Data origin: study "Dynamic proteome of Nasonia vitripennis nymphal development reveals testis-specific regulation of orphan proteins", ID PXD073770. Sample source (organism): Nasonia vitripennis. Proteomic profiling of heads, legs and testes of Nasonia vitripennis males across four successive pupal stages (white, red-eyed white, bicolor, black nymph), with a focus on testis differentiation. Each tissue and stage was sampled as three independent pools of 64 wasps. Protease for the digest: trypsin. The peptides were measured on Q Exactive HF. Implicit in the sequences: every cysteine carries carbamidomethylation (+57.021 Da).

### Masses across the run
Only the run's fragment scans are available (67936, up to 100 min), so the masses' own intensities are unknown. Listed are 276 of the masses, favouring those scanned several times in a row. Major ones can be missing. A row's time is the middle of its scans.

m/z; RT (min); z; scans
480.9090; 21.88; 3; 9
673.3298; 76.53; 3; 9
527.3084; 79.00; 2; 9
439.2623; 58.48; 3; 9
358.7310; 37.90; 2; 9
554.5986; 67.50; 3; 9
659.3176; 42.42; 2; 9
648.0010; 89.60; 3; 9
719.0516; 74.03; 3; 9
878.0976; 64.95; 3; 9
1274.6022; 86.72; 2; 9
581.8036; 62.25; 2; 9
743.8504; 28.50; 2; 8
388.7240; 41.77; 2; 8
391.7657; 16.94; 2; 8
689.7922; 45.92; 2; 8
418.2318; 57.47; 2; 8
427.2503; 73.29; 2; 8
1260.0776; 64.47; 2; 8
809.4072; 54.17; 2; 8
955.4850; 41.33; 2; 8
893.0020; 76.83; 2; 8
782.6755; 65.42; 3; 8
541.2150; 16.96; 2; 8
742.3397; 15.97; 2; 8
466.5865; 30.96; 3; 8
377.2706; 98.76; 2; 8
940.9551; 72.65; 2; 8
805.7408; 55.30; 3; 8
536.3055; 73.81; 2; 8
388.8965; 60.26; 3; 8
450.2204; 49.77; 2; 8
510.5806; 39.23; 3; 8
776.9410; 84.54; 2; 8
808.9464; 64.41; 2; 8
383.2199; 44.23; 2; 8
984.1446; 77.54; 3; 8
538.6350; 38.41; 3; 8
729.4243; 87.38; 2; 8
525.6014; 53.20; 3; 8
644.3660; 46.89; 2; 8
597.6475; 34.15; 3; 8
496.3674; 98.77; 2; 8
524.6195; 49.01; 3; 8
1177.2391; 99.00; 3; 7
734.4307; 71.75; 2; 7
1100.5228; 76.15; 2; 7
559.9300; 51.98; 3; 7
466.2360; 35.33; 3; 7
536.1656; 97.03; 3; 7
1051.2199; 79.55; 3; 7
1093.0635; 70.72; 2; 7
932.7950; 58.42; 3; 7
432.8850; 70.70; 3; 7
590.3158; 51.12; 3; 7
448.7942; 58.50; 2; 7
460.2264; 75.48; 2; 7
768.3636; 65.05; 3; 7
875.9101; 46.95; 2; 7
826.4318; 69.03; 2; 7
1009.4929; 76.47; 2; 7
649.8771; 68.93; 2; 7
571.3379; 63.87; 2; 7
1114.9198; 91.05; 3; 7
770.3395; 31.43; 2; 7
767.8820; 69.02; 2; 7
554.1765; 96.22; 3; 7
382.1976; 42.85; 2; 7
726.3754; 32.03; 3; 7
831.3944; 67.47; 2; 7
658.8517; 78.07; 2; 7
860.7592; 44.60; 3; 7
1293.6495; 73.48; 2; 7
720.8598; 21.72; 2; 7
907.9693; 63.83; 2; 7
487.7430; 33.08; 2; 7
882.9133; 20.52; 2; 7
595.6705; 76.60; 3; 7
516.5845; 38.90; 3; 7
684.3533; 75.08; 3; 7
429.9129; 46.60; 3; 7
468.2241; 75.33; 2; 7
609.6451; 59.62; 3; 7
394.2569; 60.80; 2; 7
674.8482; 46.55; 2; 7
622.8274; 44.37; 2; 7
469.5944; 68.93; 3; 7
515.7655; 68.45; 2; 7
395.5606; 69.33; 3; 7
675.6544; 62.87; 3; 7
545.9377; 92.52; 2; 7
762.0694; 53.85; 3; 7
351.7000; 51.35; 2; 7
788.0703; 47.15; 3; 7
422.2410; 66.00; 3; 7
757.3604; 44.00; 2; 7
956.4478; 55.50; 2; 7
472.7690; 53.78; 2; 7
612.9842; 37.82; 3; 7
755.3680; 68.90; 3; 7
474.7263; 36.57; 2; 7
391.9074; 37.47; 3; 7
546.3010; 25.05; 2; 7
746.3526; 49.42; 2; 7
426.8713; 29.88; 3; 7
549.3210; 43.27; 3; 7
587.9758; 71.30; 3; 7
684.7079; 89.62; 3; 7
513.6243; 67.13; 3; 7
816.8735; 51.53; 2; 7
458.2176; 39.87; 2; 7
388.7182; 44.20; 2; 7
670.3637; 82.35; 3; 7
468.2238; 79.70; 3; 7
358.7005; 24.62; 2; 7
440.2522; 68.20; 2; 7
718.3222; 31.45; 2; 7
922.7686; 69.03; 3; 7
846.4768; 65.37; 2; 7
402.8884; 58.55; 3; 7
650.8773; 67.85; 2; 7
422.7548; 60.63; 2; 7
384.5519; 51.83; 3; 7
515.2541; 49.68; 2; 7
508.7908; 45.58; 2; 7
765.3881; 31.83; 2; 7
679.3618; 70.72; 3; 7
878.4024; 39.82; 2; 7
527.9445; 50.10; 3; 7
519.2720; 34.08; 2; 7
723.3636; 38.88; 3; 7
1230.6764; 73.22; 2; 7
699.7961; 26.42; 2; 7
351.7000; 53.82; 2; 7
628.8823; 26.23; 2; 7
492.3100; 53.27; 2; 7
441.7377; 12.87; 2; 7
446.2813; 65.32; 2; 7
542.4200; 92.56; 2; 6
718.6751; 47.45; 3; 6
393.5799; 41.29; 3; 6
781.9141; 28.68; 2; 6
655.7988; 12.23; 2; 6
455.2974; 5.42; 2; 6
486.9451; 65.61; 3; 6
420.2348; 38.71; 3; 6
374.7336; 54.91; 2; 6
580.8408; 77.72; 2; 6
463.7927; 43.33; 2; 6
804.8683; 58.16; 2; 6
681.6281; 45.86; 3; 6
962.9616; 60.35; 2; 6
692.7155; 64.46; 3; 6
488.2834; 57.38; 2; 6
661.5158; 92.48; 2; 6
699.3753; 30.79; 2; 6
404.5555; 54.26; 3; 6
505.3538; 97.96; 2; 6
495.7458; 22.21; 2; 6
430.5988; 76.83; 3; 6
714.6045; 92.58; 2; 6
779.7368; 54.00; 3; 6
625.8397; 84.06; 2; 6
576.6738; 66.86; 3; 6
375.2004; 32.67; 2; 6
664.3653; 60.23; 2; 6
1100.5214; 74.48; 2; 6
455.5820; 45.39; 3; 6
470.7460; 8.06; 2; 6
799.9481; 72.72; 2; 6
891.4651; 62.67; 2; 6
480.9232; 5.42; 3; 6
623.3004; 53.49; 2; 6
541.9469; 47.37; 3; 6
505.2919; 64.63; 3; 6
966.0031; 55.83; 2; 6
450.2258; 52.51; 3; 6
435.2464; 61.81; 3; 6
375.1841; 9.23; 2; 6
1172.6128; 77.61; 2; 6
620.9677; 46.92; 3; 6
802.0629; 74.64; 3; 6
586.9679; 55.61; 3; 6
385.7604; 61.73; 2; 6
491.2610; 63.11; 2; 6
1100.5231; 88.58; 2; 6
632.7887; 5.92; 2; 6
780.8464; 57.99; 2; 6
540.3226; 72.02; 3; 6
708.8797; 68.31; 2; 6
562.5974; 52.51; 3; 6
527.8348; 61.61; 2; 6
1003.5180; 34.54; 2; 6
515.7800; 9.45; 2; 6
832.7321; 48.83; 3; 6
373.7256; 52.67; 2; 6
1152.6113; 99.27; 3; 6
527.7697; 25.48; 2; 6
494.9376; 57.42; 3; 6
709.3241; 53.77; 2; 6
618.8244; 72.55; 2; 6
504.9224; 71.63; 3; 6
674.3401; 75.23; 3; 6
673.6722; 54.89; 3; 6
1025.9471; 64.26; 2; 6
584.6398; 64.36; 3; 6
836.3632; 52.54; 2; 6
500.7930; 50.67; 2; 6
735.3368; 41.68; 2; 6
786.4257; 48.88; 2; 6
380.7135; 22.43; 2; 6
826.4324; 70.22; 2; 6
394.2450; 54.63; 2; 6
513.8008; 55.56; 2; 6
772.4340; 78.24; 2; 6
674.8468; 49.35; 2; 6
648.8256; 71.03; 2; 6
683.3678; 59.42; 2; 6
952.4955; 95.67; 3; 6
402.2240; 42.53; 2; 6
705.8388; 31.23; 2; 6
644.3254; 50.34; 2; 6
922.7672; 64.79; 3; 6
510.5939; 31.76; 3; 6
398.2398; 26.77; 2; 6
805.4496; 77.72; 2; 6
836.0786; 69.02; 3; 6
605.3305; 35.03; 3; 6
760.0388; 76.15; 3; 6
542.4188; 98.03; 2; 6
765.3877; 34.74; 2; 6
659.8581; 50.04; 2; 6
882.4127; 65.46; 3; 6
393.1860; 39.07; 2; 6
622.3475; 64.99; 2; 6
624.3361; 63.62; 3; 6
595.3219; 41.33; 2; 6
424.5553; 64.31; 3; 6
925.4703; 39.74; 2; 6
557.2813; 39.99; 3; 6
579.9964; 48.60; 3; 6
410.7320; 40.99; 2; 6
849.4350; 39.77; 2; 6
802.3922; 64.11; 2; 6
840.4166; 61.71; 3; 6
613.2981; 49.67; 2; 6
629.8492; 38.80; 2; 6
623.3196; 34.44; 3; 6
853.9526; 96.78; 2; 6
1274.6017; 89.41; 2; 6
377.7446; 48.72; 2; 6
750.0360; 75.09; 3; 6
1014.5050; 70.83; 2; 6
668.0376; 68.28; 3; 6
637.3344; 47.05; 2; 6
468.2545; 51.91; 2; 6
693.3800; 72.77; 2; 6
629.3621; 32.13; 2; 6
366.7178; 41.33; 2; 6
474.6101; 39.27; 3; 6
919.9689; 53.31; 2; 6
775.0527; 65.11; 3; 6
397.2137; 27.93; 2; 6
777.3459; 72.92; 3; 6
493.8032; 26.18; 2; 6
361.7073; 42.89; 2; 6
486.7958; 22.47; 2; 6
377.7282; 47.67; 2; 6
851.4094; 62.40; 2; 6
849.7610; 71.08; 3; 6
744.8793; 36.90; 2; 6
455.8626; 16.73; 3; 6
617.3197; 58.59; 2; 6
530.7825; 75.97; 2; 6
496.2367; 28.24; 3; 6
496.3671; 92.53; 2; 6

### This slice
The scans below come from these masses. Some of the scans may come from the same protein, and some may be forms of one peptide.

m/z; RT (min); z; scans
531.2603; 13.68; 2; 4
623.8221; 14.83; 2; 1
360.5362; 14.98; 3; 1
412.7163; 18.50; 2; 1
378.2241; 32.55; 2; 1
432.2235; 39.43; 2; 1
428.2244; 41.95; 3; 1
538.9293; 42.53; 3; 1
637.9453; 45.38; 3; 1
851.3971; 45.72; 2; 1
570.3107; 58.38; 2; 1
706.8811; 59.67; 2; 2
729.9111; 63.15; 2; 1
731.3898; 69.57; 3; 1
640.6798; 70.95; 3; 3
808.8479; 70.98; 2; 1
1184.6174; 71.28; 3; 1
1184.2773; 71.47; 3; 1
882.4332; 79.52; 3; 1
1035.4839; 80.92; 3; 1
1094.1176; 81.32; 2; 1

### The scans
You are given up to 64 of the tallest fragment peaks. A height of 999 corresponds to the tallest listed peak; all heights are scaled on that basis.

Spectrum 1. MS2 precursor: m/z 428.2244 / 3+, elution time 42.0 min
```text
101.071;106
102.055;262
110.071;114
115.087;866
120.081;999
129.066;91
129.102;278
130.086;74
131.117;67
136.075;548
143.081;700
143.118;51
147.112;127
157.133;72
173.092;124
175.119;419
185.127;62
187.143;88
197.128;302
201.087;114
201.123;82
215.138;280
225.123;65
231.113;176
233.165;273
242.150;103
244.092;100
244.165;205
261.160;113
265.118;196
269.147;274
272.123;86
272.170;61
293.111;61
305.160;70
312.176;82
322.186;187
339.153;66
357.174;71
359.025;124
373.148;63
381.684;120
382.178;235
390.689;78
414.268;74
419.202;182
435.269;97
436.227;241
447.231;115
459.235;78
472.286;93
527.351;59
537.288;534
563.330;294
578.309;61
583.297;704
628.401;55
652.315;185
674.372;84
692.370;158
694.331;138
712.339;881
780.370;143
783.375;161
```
Proposed peptide: ELFLQDPQHR (near certain, 99%)
Protein: Contactin (A0A7M7Q6K3)
Fragment annotation:
ion	m/z
immonium Q	101.071
a1	102.055
immonium H	110.071
immonium F	120.081
y1	175.119
a2	215.138
b2-H2O	225.123
y4^2	269.147
y2	312.176
LQD internal	357.174
y6-H2O^2	381.684
y6-NH3^2	382.178
y6^2	390.689
y7^2	447.231
y4	537.288
y5	652.315
y6	780.370
Likely co-fragmented peptide: AAEFNFR [z=2] - b2 143.081, b3 272.123, y2 322.186, y3 436.227, y4 583.297, y5 712.339, y6 783.375

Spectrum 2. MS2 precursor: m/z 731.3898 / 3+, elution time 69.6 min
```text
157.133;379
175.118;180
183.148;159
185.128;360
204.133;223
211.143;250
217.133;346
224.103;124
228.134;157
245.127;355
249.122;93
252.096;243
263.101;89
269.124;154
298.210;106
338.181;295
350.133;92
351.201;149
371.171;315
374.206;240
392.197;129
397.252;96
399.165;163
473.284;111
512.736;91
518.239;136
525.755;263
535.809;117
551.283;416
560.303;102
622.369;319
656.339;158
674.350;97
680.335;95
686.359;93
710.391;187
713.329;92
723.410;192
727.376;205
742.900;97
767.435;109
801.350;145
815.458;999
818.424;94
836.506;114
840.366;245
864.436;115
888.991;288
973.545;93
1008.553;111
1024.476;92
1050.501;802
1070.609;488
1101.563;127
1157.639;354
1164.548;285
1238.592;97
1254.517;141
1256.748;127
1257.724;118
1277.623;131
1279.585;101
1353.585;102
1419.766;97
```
Proposed peptide: NGPFFPLYVSPHLTPQHLK (near certain, 99%)
Protein: Contactin (A0A7M7Q6K3)
Fragment annotation:
ion	m/z
b3-NH3	252.096
b3	269.124
PLY internal	374.206
PFF internal	392.197
y3	397.252
b4-NH3	399.165
y9^2	535.809
PLYVS internal	560.303
y5	622.369
y12^2	710.391
y6	723.410
y14^2	815.458
y7	836.506
y15^2	888.991
y8	973.545
y9	1070.609
y10	1157.639
y12	1419.766
Likely co-fragmented peptide: AILNPLCQVDYR [z=2] - y1 175.118, b2 185.128, b3 298.210, y2 338.181, y5 680.335, y6 840.366, y8 1050.501, y9 1164.548, y10 1277.623

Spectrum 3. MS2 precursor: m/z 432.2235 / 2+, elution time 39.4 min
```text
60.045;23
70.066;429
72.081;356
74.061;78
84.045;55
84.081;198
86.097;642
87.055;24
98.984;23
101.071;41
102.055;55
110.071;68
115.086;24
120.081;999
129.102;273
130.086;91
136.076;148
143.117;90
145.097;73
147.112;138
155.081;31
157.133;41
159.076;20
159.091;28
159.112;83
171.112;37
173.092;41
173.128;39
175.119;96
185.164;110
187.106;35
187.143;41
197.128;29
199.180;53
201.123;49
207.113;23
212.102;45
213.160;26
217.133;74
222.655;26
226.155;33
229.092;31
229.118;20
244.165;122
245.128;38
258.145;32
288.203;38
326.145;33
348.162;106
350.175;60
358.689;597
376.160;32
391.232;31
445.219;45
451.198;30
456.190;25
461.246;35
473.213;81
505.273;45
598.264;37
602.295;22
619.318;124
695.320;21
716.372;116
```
Proposed peptide: FPNNFPK (near certain, 99%)
Protein: Contactin (A0A7M7Q6K3)
Fragment annotation:
ion	m/z
immonium P	70.066
immonium K-NH3	84.081
immonium N	87.055
immonium F	120.081
y1-H2O	129.102
y1-NH3	130.086
y1	147.112
PN internal	212.102
a2	217.133
y2-H2O	226.155
NN internal	229.092
y2	244.165
b2	245.128
PNN internal	326.145
y6-NH3^2	350.175
y6^2	358.689
NNF internal	376.160
y3	391.232
a4	445.219
b4-NH3	456.190
b4	473.213
y4	505.273
y5-NH3	602.295
y5	619.318
y6	716.372

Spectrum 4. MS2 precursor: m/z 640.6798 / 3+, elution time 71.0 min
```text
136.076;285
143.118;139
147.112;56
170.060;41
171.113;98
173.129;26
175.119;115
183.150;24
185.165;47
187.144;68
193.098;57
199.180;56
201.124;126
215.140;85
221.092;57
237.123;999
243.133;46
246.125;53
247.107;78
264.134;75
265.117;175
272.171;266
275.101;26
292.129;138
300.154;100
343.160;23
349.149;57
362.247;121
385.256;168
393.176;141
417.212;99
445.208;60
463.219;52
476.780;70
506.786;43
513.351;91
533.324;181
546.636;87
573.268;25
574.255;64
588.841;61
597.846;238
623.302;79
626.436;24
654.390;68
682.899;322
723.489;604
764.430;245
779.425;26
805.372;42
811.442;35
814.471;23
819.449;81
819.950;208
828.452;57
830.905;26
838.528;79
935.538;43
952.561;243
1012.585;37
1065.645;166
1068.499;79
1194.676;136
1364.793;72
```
Proposed peptide: TYQYGIEINDPLKIPR (near certain, 99%)
Protein: Contactin (A0A7M7Q6K3)
Fragment annotation:
ion	m/z
immonium Y	136.076
GI-CO internal	143.118
GI internal	171.113
y1	175.119
YG-CO internal	193.098
IE-CO internal	215.140
YG internal	221.092
a2	237.123
IE internal	243.133
b2-H2O	247.107
YQ-CO internal	264.134
b2	265.117
y2	272.171
YQ internal	292.129
GIE internal	300.154
IND internal	343.160
QYG internal	349.149
y6^2	362.247
y3	385.256
b3	393.176
YGIE internal	463.219
y8^2	476.780
y4	513.351
y9^2	533.324
y10-H2O^2	588.841
y10^2	597.846
y5	626.436
y11^2	654.390
y12^2	682.899
y6	723.489
y13^2	764.430
y14-H2O^2	819.449
y14-NH3^2	819.950
y14^2	828.452
y8-NH3	935.538
y8	952.561
y9	1065.645
y10	1194.676
y12	1364.793

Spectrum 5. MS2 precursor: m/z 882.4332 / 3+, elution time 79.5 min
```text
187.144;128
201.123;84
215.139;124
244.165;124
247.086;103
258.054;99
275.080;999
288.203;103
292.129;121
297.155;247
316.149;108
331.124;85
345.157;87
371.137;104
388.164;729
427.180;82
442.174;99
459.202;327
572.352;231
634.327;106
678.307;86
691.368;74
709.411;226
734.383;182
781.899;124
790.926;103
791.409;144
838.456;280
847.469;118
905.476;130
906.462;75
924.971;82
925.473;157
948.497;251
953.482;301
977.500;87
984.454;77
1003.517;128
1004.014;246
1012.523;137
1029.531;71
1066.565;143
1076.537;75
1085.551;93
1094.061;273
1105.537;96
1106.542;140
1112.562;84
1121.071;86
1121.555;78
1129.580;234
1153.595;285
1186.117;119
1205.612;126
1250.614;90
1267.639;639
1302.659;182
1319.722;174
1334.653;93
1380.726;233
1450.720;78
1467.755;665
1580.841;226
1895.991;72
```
Proposed peptide: NCLAYQSDLLSINSLDEHGNILR (very likely, 90%)
Protein: Contactin (A0A7M7Q6K3)
Fragment annotation:
ion	m/z
LS internal	201.123
a2	247.086
b2-NH3	258.054
b2	275.080
y2	288.203
YQ internal	292.129
SDL internal	316.149
QSD internal	331.124
CLA internal	345.157
b3-NH3	371.137
b3	388.164
b4-NH3	442.174
b4	459.202
y5	572.352
y11^2	634.327
y6	709.411
y13^2	734.383
y14^2	790.926
y7	838.456
y15^2	847.469
y17^2	948.497
y8	953.482
y18-H2O^2	1003.517
y18-NH3^2	1004.014
y18^2	1012.523
y9	1066.565
y19-NH3^2	1085.551
y19^2	1094.061
y20-NH3^2	1121.071
y20^2	1129.580
y10	1153.595
y21^2	1186.117
y11-NH3	1250.614
y11	1267.639
y12	1380.726
y13-NH3	1450.720
y13	1467.755
y14	1580.841
y17	1895.991

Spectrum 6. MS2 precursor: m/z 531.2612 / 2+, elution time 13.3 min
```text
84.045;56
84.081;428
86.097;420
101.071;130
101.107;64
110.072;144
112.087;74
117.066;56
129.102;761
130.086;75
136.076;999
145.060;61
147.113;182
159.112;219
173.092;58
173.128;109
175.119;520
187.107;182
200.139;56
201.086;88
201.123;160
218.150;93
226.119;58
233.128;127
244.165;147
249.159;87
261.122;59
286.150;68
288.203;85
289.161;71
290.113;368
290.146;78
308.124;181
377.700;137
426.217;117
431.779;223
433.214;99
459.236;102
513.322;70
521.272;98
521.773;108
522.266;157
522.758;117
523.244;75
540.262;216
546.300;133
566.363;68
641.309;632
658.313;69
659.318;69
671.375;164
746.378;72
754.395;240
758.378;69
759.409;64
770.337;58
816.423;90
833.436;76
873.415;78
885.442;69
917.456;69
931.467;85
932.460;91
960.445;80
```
Proposed peptide: GSYLTNHNR (near certain, 99%)
Protein: Contactin (A0A7M7Q6K3)
Fragment annotation:
ion	m/z
immonium L/I	86.097
immonium H	110.072
immonium R-NH3	112.087
a2	117.066
immonium Y	136.076
b2	145.060
y1	175.119
y2	289.161
b3-H2O	290.113
b3	308.124
y6^2	377.700
y3	426.217
y7^2	459.236
y4	540.262
y5	641.309
y6	754.395
y7	917.456

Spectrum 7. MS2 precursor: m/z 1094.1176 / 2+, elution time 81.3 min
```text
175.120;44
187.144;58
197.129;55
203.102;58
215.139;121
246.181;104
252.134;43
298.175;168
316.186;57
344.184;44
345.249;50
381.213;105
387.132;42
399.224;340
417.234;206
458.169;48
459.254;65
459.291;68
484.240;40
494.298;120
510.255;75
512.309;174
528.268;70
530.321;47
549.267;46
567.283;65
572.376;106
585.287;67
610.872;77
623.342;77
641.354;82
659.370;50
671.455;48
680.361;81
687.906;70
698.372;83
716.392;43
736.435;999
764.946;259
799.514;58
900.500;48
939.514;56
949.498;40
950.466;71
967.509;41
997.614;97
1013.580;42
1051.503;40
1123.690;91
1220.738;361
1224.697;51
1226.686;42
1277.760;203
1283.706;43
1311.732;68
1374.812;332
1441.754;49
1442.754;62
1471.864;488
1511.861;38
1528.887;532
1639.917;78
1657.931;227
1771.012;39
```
Proposed peptide: TTITIEGPPGPPGGIQVLNVVK (very likely, 90%)
Protein: Contactin (A0A7M7Q6K3)
Fragment annotation:
ion	m/z
TI-CO internal	187.144
TI-H2O internal	197.129
b2	203.102
TI internal	215.139
y2	246.181
GPP internal	252.134
b3-H2O	298.175
b3	316.186
TIE internal	344.184
y3	345.249
b4-H2O	399.224
b4	417.234
y4	459.291
b5-H2O	512.309
b5	530.321
y5	572.376
y12^2	610.872
b6-H2O	641.354
y14^2	687.906
b7-H2O	698.372
y15^2	736.435
y16^2	764.946
a10	939.514
b10-H2O	949.498
b10	967.509
y11	1123.690
y12	1220.738
y13	1277.760
y14	1374.812
y15	1471.864
y16-NH3	1511.861
y16	1528.887
y17-H2O	1639.917
y17	1657.931
y18	1771.012

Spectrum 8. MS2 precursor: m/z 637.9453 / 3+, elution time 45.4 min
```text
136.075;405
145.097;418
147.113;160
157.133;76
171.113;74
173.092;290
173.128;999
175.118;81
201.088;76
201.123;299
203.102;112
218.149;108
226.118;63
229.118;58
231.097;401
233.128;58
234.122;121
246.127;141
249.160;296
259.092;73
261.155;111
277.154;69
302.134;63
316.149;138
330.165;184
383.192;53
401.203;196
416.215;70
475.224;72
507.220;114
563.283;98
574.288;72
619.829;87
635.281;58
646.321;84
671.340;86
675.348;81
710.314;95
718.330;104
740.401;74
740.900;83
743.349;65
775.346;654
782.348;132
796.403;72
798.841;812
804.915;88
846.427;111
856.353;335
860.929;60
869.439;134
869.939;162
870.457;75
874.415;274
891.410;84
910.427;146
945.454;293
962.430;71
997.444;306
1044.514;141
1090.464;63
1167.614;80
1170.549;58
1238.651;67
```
Proposed peptide: SLDPERDEGMFQCEAK (very likely, 90%)
Protein: Contactin (A0A7M7Q6K3)
Fragment annotation:
ion	m/z
y1	147.113
a2	173.128
b2	201.123
y2	218.149
b3	316.149
y3-NH3	330.165
y4	507.220
y5	635.281
y6	782.348
y13^2	798.841
y14^2	856.353
Likely co-fragmented peptide: TEVAVGGWGEGGR [z=2] - y1 175.118, b2 231.097, b4 401.203, y5 475.224, y7 718.330, y8 775.346, y9 874.415, y10 945.454, y11 1044.514

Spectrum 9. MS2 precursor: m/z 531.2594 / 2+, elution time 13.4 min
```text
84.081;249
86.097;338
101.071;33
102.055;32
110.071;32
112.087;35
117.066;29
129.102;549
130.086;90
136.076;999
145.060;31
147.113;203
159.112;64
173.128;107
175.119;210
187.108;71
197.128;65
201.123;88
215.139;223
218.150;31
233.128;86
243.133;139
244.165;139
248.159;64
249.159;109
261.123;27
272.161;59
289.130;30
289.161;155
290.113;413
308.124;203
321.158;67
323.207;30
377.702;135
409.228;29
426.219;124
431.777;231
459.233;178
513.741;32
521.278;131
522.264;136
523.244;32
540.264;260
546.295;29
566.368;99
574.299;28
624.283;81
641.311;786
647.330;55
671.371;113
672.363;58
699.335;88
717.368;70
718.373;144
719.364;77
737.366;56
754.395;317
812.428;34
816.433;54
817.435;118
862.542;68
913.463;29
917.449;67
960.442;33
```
The same precursor as scan 6 and at about the same time. The peaks in common include scan 6's y1, y2, y3, y4, y5, y6, y6^2 and y7^2.
Proposed peptide: GSYLTNHNR (near certain, 99%)
Protein: Contactin (A0A7M7Q6K3)
Fragment annotation:
ion	m/z
immonium L/I	86.097
immonium H	110.071
immonium R-NH3	112.087
a2	117.066
immonium Y	136.076
b2	145.060
y1	175.119
LT-H2O internal	197.128
LT internal	215.139
y2	289.161
b3-H2O	290.113
b3	308.124
y5^2	321.158
y6^2	377.702
y3	426.219
y7^2	459.233
y4	540.264
y5-NH3	624.283
y5	641.311
y6-NH3	737.366
y6	754.395

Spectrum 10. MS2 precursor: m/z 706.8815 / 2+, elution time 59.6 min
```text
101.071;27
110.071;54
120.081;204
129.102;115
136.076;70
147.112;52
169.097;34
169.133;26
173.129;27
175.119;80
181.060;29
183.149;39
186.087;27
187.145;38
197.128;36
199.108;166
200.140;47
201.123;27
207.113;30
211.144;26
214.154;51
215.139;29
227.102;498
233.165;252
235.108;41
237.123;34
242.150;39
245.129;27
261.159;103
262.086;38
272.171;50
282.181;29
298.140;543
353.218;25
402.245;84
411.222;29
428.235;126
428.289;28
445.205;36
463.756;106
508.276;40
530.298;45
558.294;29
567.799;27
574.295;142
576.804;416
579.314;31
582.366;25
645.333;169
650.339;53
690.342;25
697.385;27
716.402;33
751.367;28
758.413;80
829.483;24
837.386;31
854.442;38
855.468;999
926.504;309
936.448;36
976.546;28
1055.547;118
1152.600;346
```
Proposed peptide: IFPEAPIAGDQVR (near certain, 99%)
Protein: Contactin (A0A7M7Q6K3)
Fragment annotation:
ion	m/z
immonium Q	101.071
immonium F	120.081
AP internal	169.097
y1	175.119
PI-CO internal	183.149
PE-CO internal	199.108
PI internal	211.144
PE internal	227.102
a2	233.165
IAG internal	242.150
FP internal	245.129
b2	261.159
API internal	282.181
PEA internal	298.140
APIA internal	353.218
y3	402.245
EAPI internal	411.222
y8^2	428.235
FPEA internal	445.205
y9^2	463.756
PEAPI internal	508.276
a5	530.298
b5	558.294
y11-H2O^2	567.799
y5	574.295
y11^2	576.804
PEAPIA internal	579.314
y6	645.333
y12^2	650.339
y7	758.413
y8	855.468
y9	926.504
y10	1055.547
y11	1152.600

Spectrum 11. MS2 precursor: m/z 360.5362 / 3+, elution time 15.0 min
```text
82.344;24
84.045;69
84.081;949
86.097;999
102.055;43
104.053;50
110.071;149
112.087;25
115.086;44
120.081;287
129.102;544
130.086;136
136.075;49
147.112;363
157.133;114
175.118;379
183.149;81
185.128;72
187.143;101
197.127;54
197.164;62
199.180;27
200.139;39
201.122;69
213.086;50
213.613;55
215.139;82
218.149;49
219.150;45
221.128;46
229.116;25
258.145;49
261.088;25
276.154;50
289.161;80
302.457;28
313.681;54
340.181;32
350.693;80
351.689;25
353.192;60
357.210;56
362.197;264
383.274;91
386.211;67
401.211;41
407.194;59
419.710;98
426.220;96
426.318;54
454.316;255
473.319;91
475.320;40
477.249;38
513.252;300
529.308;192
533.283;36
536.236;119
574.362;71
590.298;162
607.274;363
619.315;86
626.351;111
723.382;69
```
Proposed peptide: KIDPLSHNR (near certain, 99%)
Protein: Contactin (A0A7M7Q6K3)
Fragment annotation:
ion	m/z
immonium K-NH3	84.081
immonium L/I	86.097
immonium H	110.071
immonium R-NH3	112.087
y1	175.118
y3^2	213.613
y2	289.161
b3-NH3	340.181
y6-H2O^2	353.192
b3	357.210
y6^2	362.197
y7^2	419.710
y3	426.220
y4	513.252
y6	723.382

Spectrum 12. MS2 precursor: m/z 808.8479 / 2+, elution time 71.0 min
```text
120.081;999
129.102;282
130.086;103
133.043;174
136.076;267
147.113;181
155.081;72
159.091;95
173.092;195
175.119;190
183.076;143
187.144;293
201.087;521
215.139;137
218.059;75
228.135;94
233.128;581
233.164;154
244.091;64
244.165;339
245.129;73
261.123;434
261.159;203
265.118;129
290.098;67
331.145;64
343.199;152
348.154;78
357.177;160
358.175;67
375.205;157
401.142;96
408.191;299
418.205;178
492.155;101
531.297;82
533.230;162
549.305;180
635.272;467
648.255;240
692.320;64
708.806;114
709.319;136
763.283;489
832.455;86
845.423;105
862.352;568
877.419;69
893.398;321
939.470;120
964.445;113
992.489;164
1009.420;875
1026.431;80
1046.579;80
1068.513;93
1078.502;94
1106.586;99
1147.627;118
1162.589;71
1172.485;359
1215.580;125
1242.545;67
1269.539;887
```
Proposed peptide: EAFPYFVDDDNER (near certain, 99%)
Protein: Contactin (A0A7M7Q6K3)
Fragment annotation:
ion	m/z
immonium F	120.081
immonium Y	136.076
a2	173.092
y1	175.119
b2-H2O	183.076
b2	201.087
PY-CO internal	233.128
NE internal	244.091
FP internal	245.129
PY internal	261.123
b3	348.154
FPY internal	408.191
y3	418.205
y4	533.230
y10^2	635.272
y5	648.255
y11^2	708.806
y6	763.283
y7	862.352
y8	1009.420
y9	1172.485
y10	1269.539

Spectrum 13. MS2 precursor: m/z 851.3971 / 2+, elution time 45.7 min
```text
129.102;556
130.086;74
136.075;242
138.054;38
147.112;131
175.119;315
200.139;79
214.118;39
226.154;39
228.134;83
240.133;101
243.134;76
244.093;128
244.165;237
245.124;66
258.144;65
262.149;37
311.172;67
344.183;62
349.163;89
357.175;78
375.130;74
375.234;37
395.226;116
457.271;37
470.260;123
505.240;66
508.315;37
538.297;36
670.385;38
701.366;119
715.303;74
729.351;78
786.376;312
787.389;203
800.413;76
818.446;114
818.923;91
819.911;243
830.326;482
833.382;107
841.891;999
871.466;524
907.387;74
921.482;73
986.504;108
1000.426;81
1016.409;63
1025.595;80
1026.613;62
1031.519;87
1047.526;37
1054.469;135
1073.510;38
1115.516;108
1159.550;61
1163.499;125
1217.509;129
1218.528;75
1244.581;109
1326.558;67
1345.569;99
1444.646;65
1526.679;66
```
Proposed peptide: ENGREEDAVYYLSR as its M+1 isotope (near certain, 99%)
Protein: Contactin (A0A7M7Q6K3)
Fragment annotation:
ion	m/z
immonium Y	136.075
y1	175.119
b2	244.093
y2-NH3	245.124
y2	262.149
y3	375.234
y4	538.297
y5	701.366
b6	715.303
y12^2	729.351
y13^2	786.376
b7	830.326
precursor-H2O^2	841.891
y7	871.466
y8	986.504
b9	1000.426
y9	1115.516
b10	1163.499
y10	1244.581
b11	1326.558
b13	1526.679

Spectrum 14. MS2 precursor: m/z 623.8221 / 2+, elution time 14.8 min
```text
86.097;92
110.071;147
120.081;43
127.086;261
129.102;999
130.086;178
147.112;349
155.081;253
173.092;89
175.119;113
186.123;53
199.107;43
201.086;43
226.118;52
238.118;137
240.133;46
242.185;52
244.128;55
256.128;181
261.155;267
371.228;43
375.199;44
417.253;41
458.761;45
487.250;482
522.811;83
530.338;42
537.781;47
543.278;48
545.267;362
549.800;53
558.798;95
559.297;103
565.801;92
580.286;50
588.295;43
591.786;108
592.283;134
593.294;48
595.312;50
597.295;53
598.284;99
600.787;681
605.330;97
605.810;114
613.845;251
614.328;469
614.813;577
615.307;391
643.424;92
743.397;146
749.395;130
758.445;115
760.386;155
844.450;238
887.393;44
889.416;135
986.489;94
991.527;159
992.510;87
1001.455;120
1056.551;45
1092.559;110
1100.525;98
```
Proposed peptide: GPTFTKQPENK (near certain, 99%)
Protein: Contactin (A0A7M7Q6K3)
Fragment annotation:
ion	m/z
immonium F	120.081
a2	127.086
y1-H2O	129.102
y1-NH3	130.086
y1	147.112
b2	155.081
PT internal	199.107
QP internal	226.118
b3-H2O	238.118
y2-NH3	244.128
b3	256.128
y2	261.155
y4	487.250
y9-H2O^2	537.781
y10^2	595.312
y5-H2O	597.295
y5-NH3	598.284
b6-H2O	614.328
precursor-H2O^2	614.813
y5	615.307
y6	743.397
b7	760.386
y7	844.450
b9	986.489
y8	991.527
y9	1092.559
b10	1100.525

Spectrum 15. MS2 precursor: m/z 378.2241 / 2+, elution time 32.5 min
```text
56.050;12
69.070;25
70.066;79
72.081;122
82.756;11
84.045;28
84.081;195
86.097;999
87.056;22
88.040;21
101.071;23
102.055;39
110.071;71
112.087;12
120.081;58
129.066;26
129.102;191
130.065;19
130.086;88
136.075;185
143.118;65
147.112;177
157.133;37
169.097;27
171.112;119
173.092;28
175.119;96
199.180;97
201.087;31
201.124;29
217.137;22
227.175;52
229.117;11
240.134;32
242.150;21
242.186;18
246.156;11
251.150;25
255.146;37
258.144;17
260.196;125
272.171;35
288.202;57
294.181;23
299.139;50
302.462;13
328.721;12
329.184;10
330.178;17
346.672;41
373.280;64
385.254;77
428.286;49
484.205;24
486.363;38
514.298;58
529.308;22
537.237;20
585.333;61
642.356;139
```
Proposed peptide: LGAELPR (near certain, 99%)
Protein: Contactin (A0A7M7Q6K3)
Fragment annotation:
ion	m/z
immonium P	70.066
immonium E-H2O	84.045
immonium L/I	86.097
GA-CO internal	101.071
immonium E	102.055
immonium R-NH3	112.087
GA internal	129.066
a2	143.118
b2	171.112
AE-CO internal	173.092
y1	175.119
AE internal	201.087
b3	242.150
y2-NH3	255.146
y2	272.171
y3	385.254
y4	514.298
y5	585.333
y6	642.356

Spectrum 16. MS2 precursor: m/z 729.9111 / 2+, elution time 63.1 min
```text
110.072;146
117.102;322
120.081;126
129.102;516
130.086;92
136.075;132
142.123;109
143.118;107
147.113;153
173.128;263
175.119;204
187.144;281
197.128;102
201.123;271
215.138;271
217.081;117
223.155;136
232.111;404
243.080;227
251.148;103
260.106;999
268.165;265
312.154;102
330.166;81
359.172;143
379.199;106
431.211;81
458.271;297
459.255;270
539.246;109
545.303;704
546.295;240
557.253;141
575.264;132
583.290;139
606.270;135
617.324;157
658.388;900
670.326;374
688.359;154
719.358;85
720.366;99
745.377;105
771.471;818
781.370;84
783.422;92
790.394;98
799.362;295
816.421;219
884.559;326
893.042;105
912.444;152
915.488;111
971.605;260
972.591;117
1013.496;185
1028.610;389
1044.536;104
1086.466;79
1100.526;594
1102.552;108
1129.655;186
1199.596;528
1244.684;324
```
Proposed peptide: ITDTGSLIISPVSR (near certain, 99%)
Protein: Contactin (A0A7M7Q6K3)
Fragment annotation:
ion	m/z
y1	175.119
a2	187.144
b2-H2O	197.128
b2	215.138
b3-H2O	312.154
b3	330.166
b4	431.211
y4	458.271
y5	545.303
b6-H2O	557.253
b6	575.264
y6	658.388
y7	771.471
b8-H2O	783.422
y8	884.559
y10	1028.610
y11	1129.655
y12	1244.684
Likely co-fragmented peptide: VCVSTIESGFMTK [z=2] - y1 147.113, b2 260.106, b3 359.172, y3 379.199, y5 583.290, y6 670.326, y7 799.362, y8 912.444, y9 1013.496, y10 1100.526, y11 1199.596

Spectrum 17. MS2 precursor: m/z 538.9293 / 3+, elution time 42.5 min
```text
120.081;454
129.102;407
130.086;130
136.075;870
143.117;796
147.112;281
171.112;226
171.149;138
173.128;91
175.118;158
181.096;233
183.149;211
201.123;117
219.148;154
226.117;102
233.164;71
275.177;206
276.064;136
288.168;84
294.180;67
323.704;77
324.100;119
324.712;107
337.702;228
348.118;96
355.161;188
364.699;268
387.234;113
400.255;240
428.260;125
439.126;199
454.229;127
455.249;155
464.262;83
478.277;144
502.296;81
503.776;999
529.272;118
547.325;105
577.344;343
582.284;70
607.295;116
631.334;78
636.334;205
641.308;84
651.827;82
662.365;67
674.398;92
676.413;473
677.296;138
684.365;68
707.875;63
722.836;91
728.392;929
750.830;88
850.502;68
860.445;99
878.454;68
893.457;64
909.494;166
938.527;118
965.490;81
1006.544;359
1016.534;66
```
Proposed peptide: AVYCDPPQHFPGVK (near certain, 99%)
Protein: Contactin (A0A7M7Q6K3)
Fragment annotation:
ion	m/z
immonium F	120.081
y1-H2O	129.102
y1-NH3	130.086
immonium Y	136.075
a2	143.117
y1	147.112
b2	171.112
y4	400.255
YCD internal	439.126
y8^2	455.249
y9^2	503.776
y5	547.325
PPQHF internal	607.295
y11^2	641.308
y12^2	722.836
y8	909.494
y9	1006.544
Likely co-fragmented peptide: IVHQVVPIPEQVQK [z=3] - b4 478.277, y4 502.296, b5 577.344, b6 676.413, y6 728.392, y8 938.527

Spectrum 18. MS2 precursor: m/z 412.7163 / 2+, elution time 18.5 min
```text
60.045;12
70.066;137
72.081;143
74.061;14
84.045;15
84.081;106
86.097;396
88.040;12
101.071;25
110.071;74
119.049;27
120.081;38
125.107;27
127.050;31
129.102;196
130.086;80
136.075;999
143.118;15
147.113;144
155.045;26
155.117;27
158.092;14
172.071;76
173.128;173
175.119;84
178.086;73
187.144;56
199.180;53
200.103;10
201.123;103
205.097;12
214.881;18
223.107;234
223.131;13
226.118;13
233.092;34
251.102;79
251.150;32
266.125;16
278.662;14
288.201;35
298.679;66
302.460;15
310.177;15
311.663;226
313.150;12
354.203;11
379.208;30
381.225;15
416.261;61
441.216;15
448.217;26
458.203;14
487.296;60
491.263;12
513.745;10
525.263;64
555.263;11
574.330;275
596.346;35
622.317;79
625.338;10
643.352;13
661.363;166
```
Proposed peptide: YSSAQLR (near certain, 99%)
Protein: Contactin (A0A7M7Q6K3)
Fragment annotation:
ion	m/z
immonium S	60.045
immonium Q-NH3	84.045
immonium L/I	86.097
immonium Q	101.071
immonium Y	136.075
y1-NH3	158.092
y1	175.119
AQ internal	200.103
a2	223.107
b2-H2O	233.092
b2	251.102
y5-H2O^2	278.662
y2	288.201
y3	416.261
y4	487.296
y5	574.330
y6-H2O	643.352
y6	661.363

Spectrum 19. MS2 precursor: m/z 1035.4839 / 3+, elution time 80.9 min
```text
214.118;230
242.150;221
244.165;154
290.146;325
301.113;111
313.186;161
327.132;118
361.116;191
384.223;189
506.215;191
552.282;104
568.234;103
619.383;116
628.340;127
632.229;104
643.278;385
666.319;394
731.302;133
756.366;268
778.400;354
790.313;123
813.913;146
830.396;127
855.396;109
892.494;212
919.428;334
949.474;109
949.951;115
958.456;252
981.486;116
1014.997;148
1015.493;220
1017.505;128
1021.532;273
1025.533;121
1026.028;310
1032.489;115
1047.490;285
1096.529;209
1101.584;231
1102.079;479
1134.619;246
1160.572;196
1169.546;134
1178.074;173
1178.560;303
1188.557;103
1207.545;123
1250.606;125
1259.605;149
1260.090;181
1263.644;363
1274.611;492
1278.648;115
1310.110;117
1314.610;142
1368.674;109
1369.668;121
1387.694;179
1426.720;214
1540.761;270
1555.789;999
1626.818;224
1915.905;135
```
Proposed peptide: VNGQDAYYYICEAPAINLQYLHTDDR as its M+2 isotope (very likely, 90%)
Protein: Contactin (A0A7M7Q6K3)
Fragment annotation:
ion	m/z
b2	214.118
LQ internal	242.150
y2	290.146
GQD internal	301.113
YY internal	327.132
CEA internal	361.116
y4	506.215
b6-NH3	568.234
y5	643.278
b7-NH3	731.302
y6	756.366
y13^2	778.400
y14^2	813.913
y7	919.428
y16-NH3^2	949.951
y16^2	958.456
y17^2	1014.997
y17^2 M+1	1015.493
y8	1047.490
y18^2	1096.529
y9	1160.572
b10-H2O	1169.546
y19^2	1178.074
y20-H2O^2	1250.606
y20^2	1259.605
y10	1274.611
y11-H2O	1369.668
y11	1387.694
y13	1555.789
y14	1626.818
y16	1915.905

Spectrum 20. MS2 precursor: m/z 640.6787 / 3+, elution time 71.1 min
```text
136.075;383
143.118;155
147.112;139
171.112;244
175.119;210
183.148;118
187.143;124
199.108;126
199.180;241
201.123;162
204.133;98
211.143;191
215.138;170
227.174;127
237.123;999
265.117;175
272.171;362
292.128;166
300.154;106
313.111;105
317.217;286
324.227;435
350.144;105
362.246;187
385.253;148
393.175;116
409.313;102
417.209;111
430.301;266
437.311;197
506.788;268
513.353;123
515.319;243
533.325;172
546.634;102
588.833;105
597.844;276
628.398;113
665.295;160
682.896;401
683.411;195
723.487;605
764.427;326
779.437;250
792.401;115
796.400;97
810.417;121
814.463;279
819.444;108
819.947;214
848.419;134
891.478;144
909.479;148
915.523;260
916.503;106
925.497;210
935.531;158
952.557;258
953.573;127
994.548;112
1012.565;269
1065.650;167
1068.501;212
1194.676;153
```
The same precursor as scan 4 and at about the same time. Shared peaks include that scan's y6^2, y8, y9, y9^2, y10, y10^2, y12^2 and y13^2.
Proposed peptide: TYQYGIEINDPLKIPR (near certain, 99%)
Protein: Contactin (A0A7M7Q6K3)
Fragment annotation:
ion	m/z
immonium Y	136.075
GI-CO internal	143.118
GI internal	171.112
y1	175.119
PL-CO internal	183.148
PL internal	211.143
a2	237.123
b2	265.117
y2	272.171
YQ internal	292.128
GIE internal	300.154
y6^2	362.246
y3	385.253
b3	393.175
y4	513.353
y9^2	533.325
y10-H2O^2	588.833
y10^2	597.844
y12^2	682.896
y6	723.487
y13^2	764.427
y14-H2O^2	819.444
y14-NH3^2	819.947
y8-NH3	935.531
y8	952.557
y9	1065.650
y10	1194.676
Likely co-fragmented peptide: ILPHDFSVPTGELGPTLK [z=3] - y1 147.112, b2 227.174, b3 324.227, y5 515.319, y6 628.398, b7 810.417, y8 814.463, b8 909.479, y10 1012.565

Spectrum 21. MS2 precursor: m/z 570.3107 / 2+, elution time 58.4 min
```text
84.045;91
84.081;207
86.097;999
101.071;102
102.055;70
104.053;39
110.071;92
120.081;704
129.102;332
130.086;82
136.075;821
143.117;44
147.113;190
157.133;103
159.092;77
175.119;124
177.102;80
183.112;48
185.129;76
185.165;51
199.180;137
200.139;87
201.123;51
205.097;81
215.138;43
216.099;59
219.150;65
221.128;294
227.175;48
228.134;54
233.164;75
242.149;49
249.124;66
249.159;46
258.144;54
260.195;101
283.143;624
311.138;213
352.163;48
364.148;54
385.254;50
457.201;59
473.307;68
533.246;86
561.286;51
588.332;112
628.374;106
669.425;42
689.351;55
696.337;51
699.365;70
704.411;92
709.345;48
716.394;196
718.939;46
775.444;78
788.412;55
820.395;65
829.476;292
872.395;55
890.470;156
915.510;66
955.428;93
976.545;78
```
Proposed peptide: YFIQDNVLK (near certain, 99%)
Protein: Contactin (A0A7M7Q6K3)
Fragment annotation:
ion	m/z
immonium Q-NH3	84.045
immonium K-NH3	84.081
immonium L/I	86.097
immonium Q	101.071
immonium F	120.081
y1-H2O	129.102
y1-NH3	130.086
immonium Y	136.075
y1	147.113
IQ internal	242.149
y2	260.195
a2	283.143
b2	311.138
QDNV internal	457.201
y4	473.307
y5	588.332
y6-NH3	699.365
y6	716.394
y7	829.476
y8	976.545

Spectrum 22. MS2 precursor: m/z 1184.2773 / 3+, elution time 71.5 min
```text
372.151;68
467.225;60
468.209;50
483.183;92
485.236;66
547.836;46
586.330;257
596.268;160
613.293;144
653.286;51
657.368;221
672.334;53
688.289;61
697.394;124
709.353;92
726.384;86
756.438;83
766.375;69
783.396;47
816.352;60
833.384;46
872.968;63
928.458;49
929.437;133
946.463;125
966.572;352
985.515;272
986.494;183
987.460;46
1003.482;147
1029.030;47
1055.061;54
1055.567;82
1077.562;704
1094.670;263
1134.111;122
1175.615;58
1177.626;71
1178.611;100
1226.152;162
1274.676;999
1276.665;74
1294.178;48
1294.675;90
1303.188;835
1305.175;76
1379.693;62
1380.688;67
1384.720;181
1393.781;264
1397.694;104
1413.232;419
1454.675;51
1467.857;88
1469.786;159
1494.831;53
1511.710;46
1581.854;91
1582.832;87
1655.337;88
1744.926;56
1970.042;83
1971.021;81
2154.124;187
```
Proposed peptide: IQAGNELGYGPPSLPSPQYSTPSDKPIVAPSNIR (near certain, 99%)
Protein: Contactin (A0A7M7Q6K3)
Fragment annotation:
ion	m/z
AGNE internal	372.151
b5-NH3	467.225
y10^2	547.836
y5	586.330
b6-NH3	596.268
b6	613.293
y6	657.368
y13^2	697.394
b7-NH3	709.353
b7	726.384
y7	756.438
b8-NH3	766.375
b8	783.396
y16^2	872.968
b9-H2O	928.458
b9-NH3	929.437
b9	946.463
y9	966.572
y18^2	985.515
b10	1003.482
y19^2	1029.030
y20^2	1077.562
y10	1094.670
y21^2	1134.111
y22^2	1177.626
precursor-NH3^3	1178.611
y23^2	1226.152
y24^2	1274.676
y25-H2O^2	1294.178
y25-NH3^2	1294.675
y25^2	1303.188
b14-H2O	1379.693
b14-NH3	1380.688
y26^2	1384.720
y13	1393.781
b14	1397.694
y27^2	1413.232
y28^2	1469.786
y14	1494.831
y15	1581.854
y32^2	1655.337
y16	1744.926
y18	1970.042
y20	2154.124

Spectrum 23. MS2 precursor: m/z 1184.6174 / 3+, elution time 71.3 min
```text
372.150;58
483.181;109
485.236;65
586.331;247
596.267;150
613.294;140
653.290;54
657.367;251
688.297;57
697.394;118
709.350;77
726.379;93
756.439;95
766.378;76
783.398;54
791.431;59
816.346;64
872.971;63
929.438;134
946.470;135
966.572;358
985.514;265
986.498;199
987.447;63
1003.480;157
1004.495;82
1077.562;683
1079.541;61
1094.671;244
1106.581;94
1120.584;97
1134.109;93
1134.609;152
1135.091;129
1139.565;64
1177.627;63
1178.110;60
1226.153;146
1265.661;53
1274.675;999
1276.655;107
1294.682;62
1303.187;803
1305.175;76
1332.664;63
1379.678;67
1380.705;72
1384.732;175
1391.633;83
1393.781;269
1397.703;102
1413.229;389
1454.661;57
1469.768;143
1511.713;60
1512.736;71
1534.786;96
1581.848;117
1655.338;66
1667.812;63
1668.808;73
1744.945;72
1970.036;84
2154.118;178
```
Proposed peptide: IQAGNELGYGPPSLPSPQYSTPSDKPIVAPSNIR as its M+1 isotope (near certain, 99%)
Protein: Contactin (A0A7M7Q6K3)
Fragment annotation:
ion	m/z
AGNE internal	372.150
y5	586.331
b6-NH3	596.267
b6	613.294
y6	657.367
y13^2	697.394
b7-NH3	709.350
b7	726.379
y7	756.439
b8-NH3	766.378
b8	783.398
y15^2	791.431
y16^2	872.971
b9-NH3	929.438
b9	946.470
y9	966.572
y18^2	985.514
b10	1003.480
y20^2	1077.562
y10	1094.671
y21^2	1134.109
y21^2 M+1	1134.609
y22^2	1177.627
y23^2	1226.153
y24-H2O^2	1265.661
y24^2	1274.675
y25-NH3^2	1294.682
y25^2	1303.187
b26-H2O^2	1332.664
b14-H2O	1379.678
y26^2	1384.732
y13	1393.781
b14	1397.703
y27^2	1413.229
y28^2	1469.768
y15	1581.848
y32^2	1655.338
y16	1744.945
y18	1970.036
y20	2154.118

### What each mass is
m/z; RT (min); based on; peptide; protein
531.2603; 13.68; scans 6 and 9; GSYLTNHNR; Contactin (A0A7M7Q6K3)
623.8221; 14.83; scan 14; GPTFTKQPENK; Contactin (A0A7M7Q6K3)
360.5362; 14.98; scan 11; KIDPLSHNR; Contactin (A0A7M7Q6K3)
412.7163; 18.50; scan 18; YSSAQLR; Contactin (A0A7M7Q6K3)
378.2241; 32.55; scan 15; LGAELPR; Contactin (A0A7M7Q6K3)
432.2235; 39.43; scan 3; FPNNFPK; Contactin (A0A7M7Q6K3)
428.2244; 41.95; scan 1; ELFLQDPQHR; Contactin (A0A7M7Q6K3)
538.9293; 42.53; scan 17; AVYCDPPQHFPGVK; Contactin (A0A7M7Q6K3)
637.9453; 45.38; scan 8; SLDPERDEGMFQCEAK; Contactin (A0A7M7Q6K3)
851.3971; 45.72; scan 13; ENGREEDAVYYLSR as its M+1 isotope; Contactin (A0A7M7Q6K3)
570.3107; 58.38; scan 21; YFIQDNVLK; Contactin (A0A7M7Q6K3)
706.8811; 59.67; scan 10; IFPEAPIAGDQVR; Contactin (A0A7M7Q6K3)
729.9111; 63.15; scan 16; ITDTGSLIISPVSR; Contactin (A0A7M7Q6K3)
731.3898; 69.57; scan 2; NGPFFPLYVSPHLTPQHLK; Contactin (A0A7M7Q6K3)
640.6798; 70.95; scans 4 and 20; TYQYGIEINDPLKIPR; Contactin (A0A7M7Q6K3)
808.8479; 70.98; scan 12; EAFPYFVDDDNER; Contactin (A0A7M7Q6K3)
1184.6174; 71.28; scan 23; IQAGNELGYGPPSLPSPQYSTPSDKPIVAPSNIR as its M+1 isotope; Contactin (A0A7M7Q6K3)
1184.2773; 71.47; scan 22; IQAGNELGYGPPSLPSPQYSTPSDKPIVAPSNIR; Contactin (A0A7M7Q6K3)
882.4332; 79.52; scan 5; NCLAYQSDLLSINSLDEHGNILR; Contactin (A0A7M7Q6K3)
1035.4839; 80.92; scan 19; VNGQDAYYYICEAPAINLQYLHTDDR as its M+2 isotope; Contactin (A0A7M7Q6K3)
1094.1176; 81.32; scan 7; TTITIEGPPGPPGGIQVLNVVK; Contactin (A0A7M7Q6K3)

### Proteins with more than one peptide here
- Scans 1, 2, 3, 4, 5, 6, 7, 8, 9, 10, 11, 12, 13, 14, 15, 16, 17, 18, 19, 20, 21, 22 and 23: 20 peptides of Contactin (A0A7M7Q6K3). These scans cover residues 58-90, 148-200, 243-251, 315-328, 334-346, 382-420, 438-453, 544-552, 555-570, 577-583, 639-652, 770-791, 861-894 and 1035-1048 of its 1223 residues.